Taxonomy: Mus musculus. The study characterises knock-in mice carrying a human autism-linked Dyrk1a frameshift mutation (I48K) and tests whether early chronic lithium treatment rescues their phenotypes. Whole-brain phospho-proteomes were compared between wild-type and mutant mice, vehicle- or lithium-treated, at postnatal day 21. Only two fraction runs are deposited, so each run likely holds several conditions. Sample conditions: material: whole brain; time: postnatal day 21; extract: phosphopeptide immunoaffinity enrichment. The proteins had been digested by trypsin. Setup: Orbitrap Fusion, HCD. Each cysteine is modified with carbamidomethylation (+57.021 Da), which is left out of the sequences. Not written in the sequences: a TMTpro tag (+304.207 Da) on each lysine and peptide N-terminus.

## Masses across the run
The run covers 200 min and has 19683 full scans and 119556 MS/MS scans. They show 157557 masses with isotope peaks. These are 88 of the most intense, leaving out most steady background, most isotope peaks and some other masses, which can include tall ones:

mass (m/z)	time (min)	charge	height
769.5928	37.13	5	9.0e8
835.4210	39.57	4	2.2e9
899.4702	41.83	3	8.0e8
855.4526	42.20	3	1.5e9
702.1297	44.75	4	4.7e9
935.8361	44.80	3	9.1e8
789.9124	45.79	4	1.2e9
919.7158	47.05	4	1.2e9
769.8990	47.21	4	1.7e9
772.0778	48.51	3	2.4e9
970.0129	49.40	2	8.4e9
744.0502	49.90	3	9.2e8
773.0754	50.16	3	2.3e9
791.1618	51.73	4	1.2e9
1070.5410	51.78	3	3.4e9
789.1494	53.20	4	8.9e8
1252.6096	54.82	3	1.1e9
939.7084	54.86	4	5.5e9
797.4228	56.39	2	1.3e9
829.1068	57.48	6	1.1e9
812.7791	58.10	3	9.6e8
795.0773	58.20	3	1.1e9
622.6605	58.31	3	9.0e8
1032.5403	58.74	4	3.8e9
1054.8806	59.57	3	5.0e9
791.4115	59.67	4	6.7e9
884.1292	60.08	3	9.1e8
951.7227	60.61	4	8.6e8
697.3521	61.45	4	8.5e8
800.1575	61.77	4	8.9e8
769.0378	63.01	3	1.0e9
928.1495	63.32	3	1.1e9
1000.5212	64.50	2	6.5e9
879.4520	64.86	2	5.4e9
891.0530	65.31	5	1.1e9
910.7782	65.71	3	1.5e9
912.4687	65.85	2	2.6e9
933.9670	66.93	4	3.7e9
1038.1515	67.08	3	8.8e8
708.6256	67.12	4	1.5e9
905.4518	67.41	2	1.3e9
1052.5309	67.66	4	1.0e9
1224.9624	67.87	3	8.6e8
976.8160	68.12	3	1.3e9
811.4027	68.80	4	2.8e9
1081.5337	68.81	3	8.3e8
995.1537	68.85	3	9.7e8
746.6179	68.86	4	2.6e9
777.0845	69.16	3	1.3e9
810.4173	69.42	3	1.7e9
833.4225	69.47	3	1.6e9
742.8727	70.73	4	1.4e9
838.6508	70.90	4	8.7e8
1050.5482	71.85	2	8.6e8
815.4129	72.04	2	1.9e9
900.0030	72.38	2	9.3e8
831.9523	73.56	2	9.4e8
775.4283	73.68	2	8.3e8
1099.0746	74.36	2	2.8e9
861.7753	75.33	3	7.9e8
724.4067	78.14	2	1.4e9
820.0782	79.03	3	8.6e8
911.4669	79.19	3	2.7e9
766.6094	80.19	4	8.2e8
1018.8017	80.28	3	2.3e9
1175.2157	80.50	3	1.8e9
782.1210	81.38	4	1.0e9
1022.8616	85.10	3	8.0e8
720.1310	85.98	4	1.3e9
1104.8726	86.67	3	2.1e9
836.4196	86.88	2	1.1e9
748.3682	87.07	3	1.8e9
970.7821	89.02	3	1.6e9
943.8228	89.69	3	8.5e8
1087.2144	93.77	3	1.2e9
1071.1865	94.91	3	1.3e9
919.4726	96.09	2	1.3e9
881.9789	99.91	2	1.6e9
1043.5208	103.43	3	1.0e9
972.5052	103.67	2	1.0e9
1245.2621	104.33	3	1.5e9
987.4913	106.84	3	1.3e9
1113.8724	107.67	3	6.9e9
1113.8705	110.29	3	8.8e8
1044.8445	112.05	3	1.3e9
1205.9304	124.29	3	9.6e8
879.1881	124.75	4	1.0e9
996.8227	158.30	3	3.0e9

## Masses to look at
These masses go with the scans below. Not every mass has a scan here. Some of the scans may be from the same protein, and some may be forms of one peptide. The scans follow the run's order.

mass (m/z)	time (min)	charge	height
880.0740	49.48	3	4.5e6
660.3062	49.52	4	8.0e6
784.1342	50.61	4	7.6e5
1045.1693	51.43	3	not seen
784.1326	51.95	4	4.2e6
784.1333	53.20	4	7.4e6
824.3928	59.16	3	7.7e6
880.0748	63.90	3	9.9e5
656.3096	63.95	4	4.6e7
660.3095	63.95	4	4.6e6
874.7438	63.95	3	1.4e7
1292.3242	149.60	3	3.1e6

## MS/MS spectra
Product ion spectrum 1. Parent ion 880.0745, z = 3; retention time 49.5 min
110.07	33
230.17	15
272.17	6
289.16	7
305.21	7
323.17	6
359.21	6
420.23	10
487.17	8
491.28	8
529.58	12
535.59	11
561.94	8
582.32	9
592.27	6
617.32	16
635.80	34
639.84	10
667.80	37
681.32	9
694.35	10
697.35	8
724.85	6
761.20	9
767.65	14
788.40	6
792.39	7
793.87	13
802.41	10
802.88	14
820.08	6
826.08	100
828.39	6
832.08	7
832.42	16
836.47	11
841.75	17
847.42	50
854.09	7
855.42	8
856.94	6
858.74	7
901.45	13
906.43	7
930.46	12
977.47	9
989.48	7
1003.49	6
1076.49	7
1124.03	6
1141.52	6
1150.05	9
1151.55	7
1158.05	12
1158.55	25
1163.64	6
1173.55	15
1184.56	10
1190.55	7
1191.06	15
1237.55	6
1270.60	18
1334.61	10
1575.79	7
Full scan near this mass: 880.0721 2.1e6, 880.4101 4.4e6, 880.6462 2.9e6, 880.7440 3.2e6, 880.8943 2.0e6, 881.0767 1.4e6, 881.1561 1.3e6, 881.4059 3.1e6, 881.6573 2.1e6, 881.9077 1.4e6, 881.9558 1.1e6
Assignment: M(ox)NDFHIS(ph)DDEEKNSPR
How sure: 0.99
Could also be: none close
Explained peaks: 847.42 = p-H3PO4 3+, 110.07 = immonium H, 617.32 = b3-CH4SO, 901.45 = b5-CH4SO, 930.46 = y13-H3PO4 2+, 639.84 = y8 2+, 582.32 = y7 2+, 681.32 = b3, 697.35 = y9 2+, 1575.79 = y11-H3PO4, 305.21 = cleaved tag, 858.74 = p-CH4SO 3+, 788.40 = y11-H3PO4 2+, 359.21 = y3, 272.17 = y2, 828.39 = b4, 1163.64 = y7, 856.94 = y12-H3PO4 2+

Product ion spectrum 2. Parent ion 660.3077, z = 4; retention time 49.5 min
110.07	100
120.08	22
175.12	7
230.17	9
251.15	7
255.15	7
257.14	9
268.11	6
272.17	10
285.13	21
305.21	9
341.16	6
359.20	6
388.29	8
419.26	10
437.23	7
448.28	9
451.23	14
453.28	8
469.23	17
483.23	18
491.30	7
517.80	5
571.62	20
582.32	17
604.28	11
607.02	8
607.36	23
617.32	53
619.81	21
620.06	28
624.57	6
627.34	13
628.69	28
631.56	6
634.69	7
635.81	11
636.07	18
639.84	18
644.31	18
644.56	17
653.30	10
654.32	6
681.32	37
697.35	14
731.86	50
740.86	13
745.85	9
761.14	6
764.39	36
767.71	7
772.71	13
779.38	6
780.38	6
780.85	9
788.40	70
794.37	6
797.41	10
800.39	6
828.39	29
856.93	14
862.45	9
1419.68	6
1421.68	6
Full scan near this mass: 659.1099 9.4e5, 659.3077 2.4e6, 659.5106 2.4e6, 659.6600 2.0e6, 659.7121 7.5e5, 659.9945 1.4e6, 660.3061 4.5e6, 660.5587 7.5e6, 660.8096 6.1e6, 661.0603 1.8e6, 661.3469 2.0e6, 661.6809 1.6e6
The same neutral mass as scan 1, in a different charge state and at about the same time. Recurring here: that scan's b3, b4, y2, y3, y7 2+, y8 2+ and y9 2+.
Assignment: M(ox)NDFHIS(ph)DDEEKNSPR
How sure: 0.99
Could also be: none close
Explained peaks: 110.07 = immonium H, 788.40 = y11-H3PO4 2+, 617.32 = b3-CH4SO, 731.86 = y10-H3PO4 2+, 681.32 = b3, 764.39 = b4-CH4SO, 828.39 = b4, 120.08 = immonium F, 285.13 = internal FH, 636.07 = p-H3PO4 4+ isotope, 644.31 = p-CH4SO 4+, 639.84 = y8 2+, 483.23 = b5 2+, 644.56 = p-CH4SO 4+ isotope, 582.32 = y7 2+, 697.35 = y9 2+, 856.93 = y12-H3PO4 2+, 604.28 = y12 3+, 635.81 = p-H3PO4 4+, 272.17 = y2, 653.30 = y13 3+, 305.21 = cleaved tag, 257.14 = internal FH-CO, 780.85 = y10 2+, 453.28 = y5 2+, 255.15 = y2-NH3, 251.15 = internal HI, 175.12 = y1, 800.39 = a4, 359.20 = y3, 517.80 = y6 2+

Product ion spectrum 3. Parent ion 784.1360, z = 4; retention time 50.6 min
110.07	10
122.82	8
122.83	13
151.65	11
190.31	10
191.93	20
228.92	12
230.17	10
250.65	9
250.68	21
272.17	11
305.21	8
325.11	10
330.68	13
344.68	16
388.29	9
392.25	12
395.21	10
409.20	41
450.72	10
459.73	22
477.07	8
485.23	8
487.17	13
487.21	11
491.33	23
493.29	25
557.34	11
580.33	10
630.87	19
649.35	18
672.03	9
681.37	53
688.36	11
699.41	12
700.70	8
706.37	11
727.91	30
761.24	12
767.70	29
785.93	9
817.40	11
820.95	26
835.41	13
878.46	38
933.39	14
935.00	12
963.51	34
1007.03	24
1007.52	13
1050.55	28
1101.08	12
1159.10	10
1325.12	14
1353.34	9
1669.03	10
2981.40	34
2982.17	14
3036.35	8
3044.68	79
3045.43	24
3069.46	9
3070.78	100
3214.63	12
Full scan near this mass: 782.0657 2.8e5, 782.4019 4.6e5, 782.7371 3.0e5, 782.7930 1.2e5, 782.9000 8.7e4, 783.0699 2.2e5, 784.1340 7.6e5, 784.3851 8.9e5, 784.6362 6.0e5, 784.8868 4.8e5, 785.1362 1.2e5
Assignment: STSS(ph)GETSSGLDADGHFKPSPQPR
How sure: 0.95
Could also be: none close
Explained peaks: 681.37 = y6, 878.46 = y13 2+, 963.51 = y15 2+, 727.91 = y10 2+, 1050.55 = y17 2+, 820.95 = y12 2+, 493.29 = b2, 1007.03 = y16 2+, 630.87 = y8 2+, 649.35 = b4-H3PO4, 933.39 = b6, 835.41 = b6-H3PO4, 392.25 = b1, 935.00 = y14 2+, 699.41 = y9 2+, 1101.08 = y18 2+, 557.34 = y7 2+, 706.37 = b5-H3PO4, 272.17 = y2, 110.07 = immonium H, 580.33 = b3, 305.21 = cleaved tag, 700.70 = y17 3+

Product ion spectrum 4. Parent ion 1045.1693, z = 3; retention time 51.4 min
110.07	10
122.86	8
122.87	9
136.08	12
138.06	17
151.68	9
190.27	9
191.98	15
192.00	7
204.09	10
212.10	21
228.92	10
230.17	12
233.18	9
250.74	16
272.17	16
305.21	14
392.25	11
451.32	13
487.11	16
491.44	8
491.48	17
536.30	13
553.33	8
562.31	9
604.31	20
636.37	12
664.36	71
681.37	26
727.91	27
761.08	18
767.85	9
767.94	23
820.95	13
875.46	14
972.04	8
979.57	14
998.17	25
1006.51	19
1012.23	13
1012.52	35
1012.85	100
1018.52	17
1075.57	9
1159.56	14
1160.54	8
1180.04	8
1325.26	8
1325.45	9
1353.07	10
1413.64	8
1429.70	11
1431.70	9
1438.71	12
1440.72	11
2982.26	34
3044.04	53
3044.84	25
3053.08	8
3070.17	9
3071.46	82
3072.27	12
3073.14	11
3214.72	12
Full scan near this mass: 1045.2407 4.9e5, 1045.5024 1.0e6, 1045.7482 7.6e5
Assignment: STS(ph)SGETSSGLDADGHFKPSPQPR
How sure: 0.35
Could also be: ST(ph)SSGETSSGLDADGHFKPSPQPR (0.25); STSS(ph)GETSSGLDADGHFKPSPQPR (0.20)
The site of the modification is ambiguous.
Explained peaks (top candidate): 1012.85 = p-H3PO4 3+ isotope, 1012.52 = p-H3PO4 3+, 727.91 = y10 2+, 681.37 = y6, 272.17 = y2, 305.21 = cleaved tag, 820.95 = y12 2+, 392.25 = b1, 110.07 = immonium H, 562.31 = b3-H3PO4

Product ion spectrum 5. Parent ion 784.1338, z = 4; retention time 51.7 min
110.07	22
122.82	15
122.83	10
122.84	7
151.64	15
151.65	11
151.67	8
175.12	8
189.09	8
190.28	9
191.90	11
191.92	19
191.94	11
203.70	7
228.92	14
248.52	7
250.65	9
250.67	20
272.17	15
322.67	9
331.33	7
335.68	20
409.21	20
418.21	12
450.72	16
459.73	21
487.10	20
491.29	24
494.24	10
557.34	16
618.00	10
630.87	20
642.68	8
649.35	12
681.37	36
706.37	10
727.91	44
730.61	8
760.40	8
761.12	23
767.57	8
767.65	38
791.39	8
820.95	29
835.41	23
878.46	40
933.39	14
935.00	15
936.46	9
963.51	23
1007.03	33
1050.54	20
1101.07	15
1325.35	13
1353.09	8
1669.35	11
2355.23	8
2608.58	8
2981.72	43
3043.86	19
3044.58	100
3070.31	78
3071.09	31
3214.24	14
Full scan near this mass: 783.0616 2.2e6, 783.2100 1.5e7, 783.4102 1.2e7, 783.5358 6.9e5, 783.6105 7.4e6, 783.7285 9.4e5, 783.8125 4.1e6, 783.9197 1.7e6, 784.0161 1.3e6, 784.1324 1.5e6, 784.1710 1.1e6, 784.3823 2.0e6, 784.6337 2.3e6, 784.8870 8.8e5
Assignment: S(ph)TSSGETSSGLDADGHFKPSPQPR
How sure: 0.50
Could also be: STS(ph)SGETSSGLDADGHFKPSPQPR (0.20); ST(ph)SSGETSSGLDADGHFKPSPQPR (0.15); STSS(ph)GETSSGLDADGHFKPSPQPR (0.10)
The site of the modification is ambiguous.
Explained peaks (top candidate): 727.91 = y10 2+, 878.46 = y13 2+, 681.37 = y6, 1007.03 = y16 2+, 820.95 = y12 2+, 963.51 = y15 2+, 835.41 = b6-H3PO4, 110.07 = immonium H, 630.87 = y8 2+, 1050.54 = y17 2+, 557.34 = y7 2+, 1101.07 = y18 2+, 935.00 = y14 2+, 272.17 = y2, 933.39 = b6, 649.35 = b4-H3PO4, 706.37 = b5-H3PO4, 936.46 = b7-H3PO4, 175.12 = y1, 642.68 = y15 3+

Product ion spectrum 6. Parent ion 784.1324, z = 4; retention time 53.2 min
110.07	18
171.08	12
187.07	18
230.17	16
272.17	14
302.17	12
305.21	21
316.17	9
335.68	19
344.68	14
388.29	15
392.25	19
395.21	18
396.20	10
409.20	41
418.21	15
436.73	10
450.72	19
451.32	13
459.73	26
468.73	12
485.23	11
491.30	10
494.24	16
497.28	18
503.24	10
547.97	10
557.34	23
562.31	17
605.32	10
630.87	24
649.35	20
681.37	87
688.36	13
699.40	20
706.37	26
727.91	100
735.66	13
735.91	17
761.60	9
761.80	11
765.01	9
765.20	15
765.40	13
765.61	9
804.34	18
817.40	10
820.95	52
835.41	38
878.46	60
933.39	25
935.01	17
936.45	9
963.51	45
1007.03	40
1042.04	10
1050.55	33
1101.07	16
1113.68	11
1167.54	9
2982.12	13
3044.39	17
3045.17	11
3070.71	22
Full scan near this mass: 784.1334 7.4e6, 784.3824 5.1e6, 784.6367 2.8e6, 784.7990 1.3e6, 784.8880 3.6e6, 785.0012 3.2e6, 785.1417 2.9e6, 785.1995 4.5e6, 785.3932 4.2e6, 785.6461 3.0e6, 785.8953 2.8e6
Assignment: STS(ph)SGETSSGLDADGHFKPSPQPR
How sure: 0.45
Could also be: ST(ph)SSGETSSGLDADGHFKPSPQPR (0.40); STSS(ph)GETSSGLDADGHFKPSPQPR (0.10)
The site of the modification is ambiguous.
Explained peaks (top candidate): 727.91 = y10 2+, 681.37 = y6, 878.46 = y13 2+, 820.95 = y12 2+, 963.51 = y15 2+, 1007.03 = y16 2+, 835.41 = b6-H3PO4, 1050.55 = y17 2+, 706.37 = b5-H3PO4, 933.39 = b6, 630.87 = y8 2+, 557.34 = y7 2+, 305.21 = cleaved tag, 699.40 = y9 2+, 649.35 = b4-H3PO4, 392.25 = b1, 804.34 = b5, 497.28 = y4, 110.07 = immonium H, 187.07 = internal GE, 935.01 = y14 2+, 562.31 = b3-H3PO4, 1101.07 = y18 2+, 272.17 = y2, 1113.68 = y7, 1042.04 = y17-NH3 2+, 1167.54 = b10-H3PO4, 936.45 = b7-H3PO4

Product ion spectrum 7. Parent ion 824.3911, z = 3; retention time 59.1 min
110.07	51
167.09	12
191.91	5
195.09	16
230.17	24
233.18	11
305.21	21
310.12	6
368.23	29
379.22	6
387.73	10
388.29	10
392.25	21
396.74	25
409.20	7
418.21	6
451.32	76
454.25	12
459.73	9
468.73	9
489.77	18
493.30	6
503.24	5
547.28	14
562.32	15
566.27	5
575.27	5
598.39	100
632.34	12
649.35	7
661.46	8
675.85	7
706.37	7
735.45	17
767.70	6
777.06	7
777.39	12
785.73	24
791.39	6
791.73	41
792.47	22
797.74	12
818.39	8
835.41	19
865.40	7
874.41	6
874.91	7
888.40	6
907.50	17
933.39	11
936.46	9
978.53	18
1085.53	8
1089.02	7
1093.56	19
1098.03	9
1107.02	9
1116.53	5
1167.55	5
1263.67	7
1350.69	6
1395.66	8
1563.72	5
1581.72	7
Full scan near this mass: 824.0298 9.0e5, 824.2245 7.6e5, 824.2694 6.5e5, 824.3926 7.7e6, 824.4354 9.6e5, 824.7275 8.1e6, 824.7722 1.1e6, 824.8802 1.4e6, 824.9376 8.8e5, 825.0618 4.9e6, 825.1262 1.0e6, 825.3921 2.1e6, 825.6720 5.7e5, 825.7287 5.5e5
Against scan 3, the neutral mass is about 662.36 Da lighter. The peaks in common include scan 3's b1, b2 and b6. Moved by the same mass, divided by the ion's charge: that scan's y9 2+ to 368.23 (y3 2+ here), y10 2+ to 396.74 (y4 2+ here), y12 2+ to 489.77 (y6 2+ here), y13 2+ to 547.28 (y7 2+ here), y15 2+ to 632.34 (y9 2+ here).
Assignment: STS(ph)SGETSSGLDADGHFK
How sure: 0.60
Could also be: STSS(ph)GETSSGLDADGHFK (0.35)
The site of the modification is ambiguous.
Explained peaks (top candidate): 598.39 = y2, 451.32 = y1, 110.07 = immonium H, 791.73 = p-H3PO4 3+, 368.23 = y3 2+, 396.74 = y4 2+, 792.47 = y4, 305.21 = cleaved tag, 392.25 = b1, 1093.56 = y7, 835.41 = b6-H3PO4, 978.53 = y6, 489.77 = y6 2+, 907.50 = y5, 735.45 = y3, 195.09 = internal GH, 562.32 = b3-H3PO4, 547.28 = y7 2+, 167.09 = internal GH-CO, 632.34 = y9 2+, 454.25 = y5 2+, 933.39 = b6, 936.46 = b7-H3PO4, 1395.66 = b12-H3PO4, 818.39 = p-H2O 3+, 649.35 = b4-H3PO4, 1263.67 = y9, 706.37 = b5-H3PO4, 675.85 = y10 2+, 1581.72 = b14-H3PO4, 310.12 = internal DGH, 888.40 = b16-H3PO4 2+, 493.30 = b2, 1350.69 = y10, 1167.55 = b10-H3PO4

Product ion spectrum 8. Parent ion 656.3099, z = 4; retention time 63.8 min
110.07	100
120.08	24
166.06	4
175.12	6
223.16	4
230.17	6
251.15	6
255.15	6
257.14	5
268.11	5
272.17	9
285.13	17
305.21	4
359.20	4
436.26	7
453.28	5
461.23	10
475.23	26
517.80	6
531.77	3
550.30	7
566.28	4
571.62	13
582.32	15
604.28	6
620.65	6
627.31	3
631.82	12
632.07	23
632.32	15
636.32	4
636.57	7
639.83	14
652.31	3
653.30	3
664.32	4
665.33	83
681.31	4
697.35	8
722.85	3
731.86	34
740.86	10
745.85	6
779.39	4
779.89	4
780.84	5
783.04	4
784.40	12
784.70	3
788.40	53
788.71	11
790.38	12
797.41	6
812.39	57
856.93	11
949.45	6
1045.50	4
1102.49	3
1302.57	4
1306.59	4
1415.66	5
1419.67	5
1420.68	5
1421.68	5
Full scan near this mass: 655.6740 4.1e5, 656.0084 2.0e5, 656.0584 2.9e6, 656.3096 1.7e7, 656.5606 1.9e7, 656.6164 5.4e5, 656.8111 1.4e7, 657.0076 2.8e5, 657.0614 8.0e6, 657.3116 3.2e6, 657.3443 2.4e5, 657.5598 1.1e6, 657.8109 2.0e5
Compared with scan 1, this peptide measures about 15.99 Da lighter. Recurring here: scan 1's y2, y3, y7 2+, y8 2+ and y9 2+. Shifted by that mass: scan 1's b3 to 665.33, b4 to 812.39.
Assignment: MNDFHIS(ph)DDEEKNSPR
How sure: 0.99
Could also be: none close
Explained peaks: 110.07 = immonium H, 665.33 = b3, 812.39 = b4, 788.40 = y11-H3PO4 2+, 731.86 = y10-H3PO4 2+, 475.23 = b5 2+, 120.08 = immonium F, 632.07 = p-H3PO4 4+ isotope, 285.13 = internal FH, 582.32 = y7 2+, 632.32 = p-H3PO4 4+ 2nd isotope, 639.83 = y8 2+, 631.82 = p-H3PO4 4+, 784.40 = a4, 856.93 = y12-H3PO4 2+, 272.17 = y2, 697.35 = y9 2+, 436.26 = b1, 550.30 = b2, 255.15 = y2-NH3, 175.12 = y1, 949.45 = b5, 517.80 = y6 2+, 604.28 = y12 3+, 251.15 = internal HI, 257.14 = internal FH-CO, 453.28 = y5 2+, 780.84 = y10 2+, 566.28 = b7-H3PO4 2+, 223.16 = internal HI-CO, 359.20 = y3, 305.21 = cleaved tag, 1045.50 = b6-NH3, 681.31 = b9-H3PO4 2+, 531.77 = b6 2+, 653.30 = y13 3+

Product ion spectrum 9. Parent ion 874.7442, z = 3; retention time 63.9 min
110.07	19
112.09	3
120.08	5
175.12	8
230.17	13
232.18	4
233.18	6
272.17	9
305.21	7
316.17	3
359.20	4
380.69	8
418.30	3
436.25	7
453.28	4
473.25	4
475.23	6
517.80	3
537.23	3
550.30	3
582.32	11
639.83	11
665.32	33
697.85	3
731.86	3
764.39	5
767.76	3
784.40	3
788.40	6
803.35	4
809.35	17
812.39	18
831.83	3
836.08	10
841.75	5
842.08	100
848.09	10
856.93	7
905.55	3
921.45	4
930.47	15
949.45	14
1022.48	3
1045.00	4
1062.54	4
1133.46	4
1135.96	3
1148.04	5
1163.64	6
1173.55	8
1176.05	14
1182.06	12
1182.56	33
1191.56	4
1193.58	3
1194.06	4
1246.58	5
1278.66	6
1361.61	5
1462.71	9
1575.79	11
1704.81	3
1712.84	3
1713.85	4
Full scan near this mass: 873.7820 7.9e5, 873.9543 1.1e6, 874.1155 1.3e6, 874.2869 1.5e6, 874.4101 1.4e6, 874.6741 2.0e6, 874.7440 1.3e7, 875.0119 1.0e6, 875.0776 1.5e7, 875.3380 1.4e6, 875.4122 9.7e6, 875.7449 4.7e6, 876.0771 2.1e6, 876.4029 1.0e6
Same neutral mass as scan 8, at another charge and at about the same time. Recurring here: scan 8's b5 2+, y1, y2, y3, y5 2+, y6 2+, y7 2+ and y8 2+.
Assignment: MNDFHIS(ph)DDEEKNSPR
How sure: 0.99
Could also be: none close
Explained peaks: 842.08 = p-H3PO4 3+, 665.32 = b3, 110.07 = immonium H, 812.39 = b4, 930.47 = y13-H3PO4 2+, 949.45 = b5, 639.83 = y8 2+, 582.32 = y7 2+, 1575.79 = y11-H3PO4, 272.17 = y2, 1462.71 = y10-H3PO4, 175.12 = y1, 305.21 = cleaved tag, 436.25 = b1, 856.93 = y12-H3PO4 2+, 788.40 = y11-H3PO4 2+, 475.23 = b5 2+, 1163.64 = y7, 1278.66 = y8, 1361.61 = b9-H3PO4, 120.08 = immonium F, 1246.58 = b8-H3PO4, 1045.00 = y15-H3PO4 2+, 453.28 = y5 2+, 359.20 = y3, 921.45 = a5, 473.25 = y4, 1062.54 = b6, 1713.85 = y12-H3PO4 isotope, 731.86 = y10-H3PO4 2+, 550.30 = b2, 112.09 = immonium R-NH3, 905.55 = y5, 517.80 = y6 2+, 784.40 = a4, 1712.84 = y12-H3PO4

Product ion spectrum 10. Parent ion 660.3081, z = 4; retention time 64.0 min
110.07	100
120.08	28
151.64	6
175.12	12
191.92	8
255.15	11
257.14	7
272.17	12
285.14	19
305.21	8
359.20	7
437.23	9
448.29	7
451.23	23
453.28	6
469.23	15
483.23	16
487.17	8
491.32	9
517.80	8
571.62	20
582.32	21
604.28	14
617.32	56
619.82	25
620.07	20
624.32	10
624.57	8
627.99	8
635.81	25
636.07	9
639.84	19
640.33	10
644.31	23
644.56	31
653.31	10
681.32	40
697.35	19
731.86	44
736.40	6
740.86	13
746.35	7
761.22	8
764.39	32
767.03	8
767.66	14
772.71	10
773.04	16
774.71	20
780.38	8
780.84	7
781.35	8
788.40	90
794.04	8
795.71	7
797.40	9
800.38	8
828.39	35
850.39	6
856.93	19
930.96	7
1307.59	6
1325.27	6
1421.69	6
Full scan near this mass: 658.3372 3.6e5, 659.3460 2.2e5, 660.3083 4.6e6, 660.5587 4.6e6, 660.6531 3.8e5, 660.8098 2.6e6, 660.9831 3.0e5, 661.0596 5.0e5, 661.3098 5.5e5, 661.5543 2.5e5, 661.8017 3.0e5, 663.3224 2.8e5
The same precursor as scan 2, but 14 min later. The peaks in common include scan 2's y5 2+, y6 2+, y7 2+, y8 2+, y9 2+, y10 2+, y12 3+ and y13 3+.
Assignment: M(ox)NDFHIS(ph)DDEEKNSPR
How sure: 0.99
Could also be: none close
Explained peaks: 110.07 = immonium H, 788.40 = y11-H3PO4 2+, 617.32 = b3-CH4SO, 731.86 = y10-H3PO4 2+, 681.32 = b3, 828.39 = b4, 764.39 = b4-CH4SO, 644.56 = p-CH4SO 4+ isotope, 120.08 = immonium F, 635.81 = p-H3PO4 4+, 644.31 = p-CH4SO 4+, 582.32 = y7 2+, 856.93 = y12-H3PO4 2+, 639.84 = y8 2+, 285.14 = internal FH, 697.35 = y9 2+, 483.23 = b5 2+, 604.28 = y12 3+, 272.17 = y2, 175.12 = y1, 255.15 = y2-NH3, 653.31 = y13 3+, 636.07 = p-H3PO4 4+ isotope, 517.80 = y6 2+, 305.21 = cleaved tag, 781.35 = y10 2+ isotope, 359.20 = y3, 257.14 = internal FH-CO, 780.84 = y10 2+, 453.28 = y5 2+

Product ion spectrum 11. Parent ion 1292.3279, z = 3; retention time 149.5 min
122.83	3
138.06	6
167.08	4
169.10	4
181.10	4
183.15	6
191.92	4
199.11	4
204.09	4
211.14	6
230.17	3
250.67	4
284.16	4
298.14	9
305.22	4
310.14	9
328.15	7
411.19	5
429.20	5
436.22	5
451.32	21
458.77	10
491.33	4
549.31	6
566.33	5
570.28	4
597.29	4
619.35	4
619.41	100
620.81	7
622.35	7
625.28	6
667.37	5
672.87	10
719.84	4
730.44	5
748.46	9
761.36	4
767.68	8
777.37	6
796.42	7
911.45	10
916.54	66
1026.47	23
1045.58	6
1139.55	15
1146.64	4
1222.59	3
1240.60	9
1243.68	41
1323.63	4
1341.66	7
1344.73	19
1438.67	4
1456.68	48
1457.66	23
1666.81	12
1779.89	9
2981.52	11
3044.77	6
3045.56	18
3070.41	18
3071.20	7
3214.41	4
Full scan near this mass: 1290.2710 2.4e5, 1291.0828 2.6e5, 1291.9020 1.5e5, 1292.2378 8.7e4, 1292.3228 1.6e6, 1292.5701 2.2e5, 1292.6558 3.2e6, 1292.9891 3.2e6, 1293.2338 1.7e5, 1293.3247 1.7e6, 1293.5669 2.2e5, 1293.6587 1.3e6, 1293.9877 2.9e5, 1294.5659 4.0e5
Assignment: GGFTEDDLTTDPLLSTS(ph)PSVITPTEPAEPAK
How sure: 0.60
Could also be: GGFTEDDLTTDPLLSTSPS(ph)VITPTEPAEPAK (0.15); GGFTEDDLTTDPLLS(ph)TSPSVITPTEPAEPAK (0.10); GGFTEDDLTTDPLLST(ph)SPSVITPTEPAEPAK (0.05)
The site of the modification is ambiguous.
Explained peaks (top candidate): 619.41 = y3, 916.54 = y6, 1456.68 = b11, 1243.68 = y9, 1026.47 = b7, 451.32 = y1, 1344.73 = y10, 1139.55 = b8, 1666.81 = b13, 672.87 = y10 2+, 911.45 = b6, 458.77 = y6 2+, 748.46 = y4, 298.14 = internal EPA, 1779.89 = b14, 1240.60 = b9, 310.14 = internal PTE-H2O, 622.35 = y9 2+, 1341.66 = b10, 328.15 = internal PTE, 796.42 = b5, 625.28 = internal PTEPAE, 211.14 = internal PL, 183.15 = internal PL-CO, 1045.58 = y7, 566.33 = b3, 429.20 = internal TPTE, 667.37 = b4, 730.44 = y4-H2O, 181.10 = internal TP-H2O, 199.11 = internal TP, 1438.67 = b11-H2O, 169.10 = internal PA, 1146.64 = y8, 1323.63 = b10-H2O, 284.16 = internal PSV, 305.22 = cleaved tag, 1222.59 = b9-H2O

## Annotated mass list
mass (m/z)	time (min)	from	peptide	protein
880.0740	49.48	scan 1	M(ox)NDFHIS(ph)DDEEKNSPR	Map9
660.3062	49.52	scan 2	M(ox)NDFHIS(ph)DDEEKNSPR	Map9
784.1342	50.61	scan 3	STSS(ph)GETSSGLDADGHFKPSPQPR	Map9
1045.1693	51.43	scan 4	STS(ph)SGETSSGLDADGHFKPSPQPR (only a guess)	Map9, if the peptide is right
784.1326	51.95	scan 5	S(ph)TSSGETSSGLDADGHFKPSPQPR (site uncertain)	Map9
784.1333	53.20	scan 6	STS(ph)SGETSSGLDADGHFKPSPQPR (site uncertain)	Map9
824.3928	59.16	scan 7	STS(ph)SGETSSGLDADGHFK (site uncertain)	Map9
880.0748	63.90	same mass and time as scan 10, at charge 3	M(ox)NDFHIS(ph)DDEEKNSPR	Map9
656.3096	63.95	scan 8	MNDFHIS(ph)DDEEKNSPR	Map9
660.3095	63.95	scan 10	M(ox)NDFHIS(ph)DDEEKNSPR	Map9
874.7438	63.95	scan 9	MNDFHIS(ph)DDEEKNSPR	Map9
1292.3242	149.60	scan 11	GGFTEDDLTTDPLLSTS(ph)PSVITPTEPAEPAK (site uncertain)	Map9

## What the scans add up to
- Scans 1, 2, 3, 5, 6, 7, 8, 9, 10 and 11: 4 peptides of Microtubule-associated protein 9 (Map9, Q3TRR0). These scans cover residues 73-88, 158-181 and 319-349 of its 646 residues. Scan 4 may belong here too.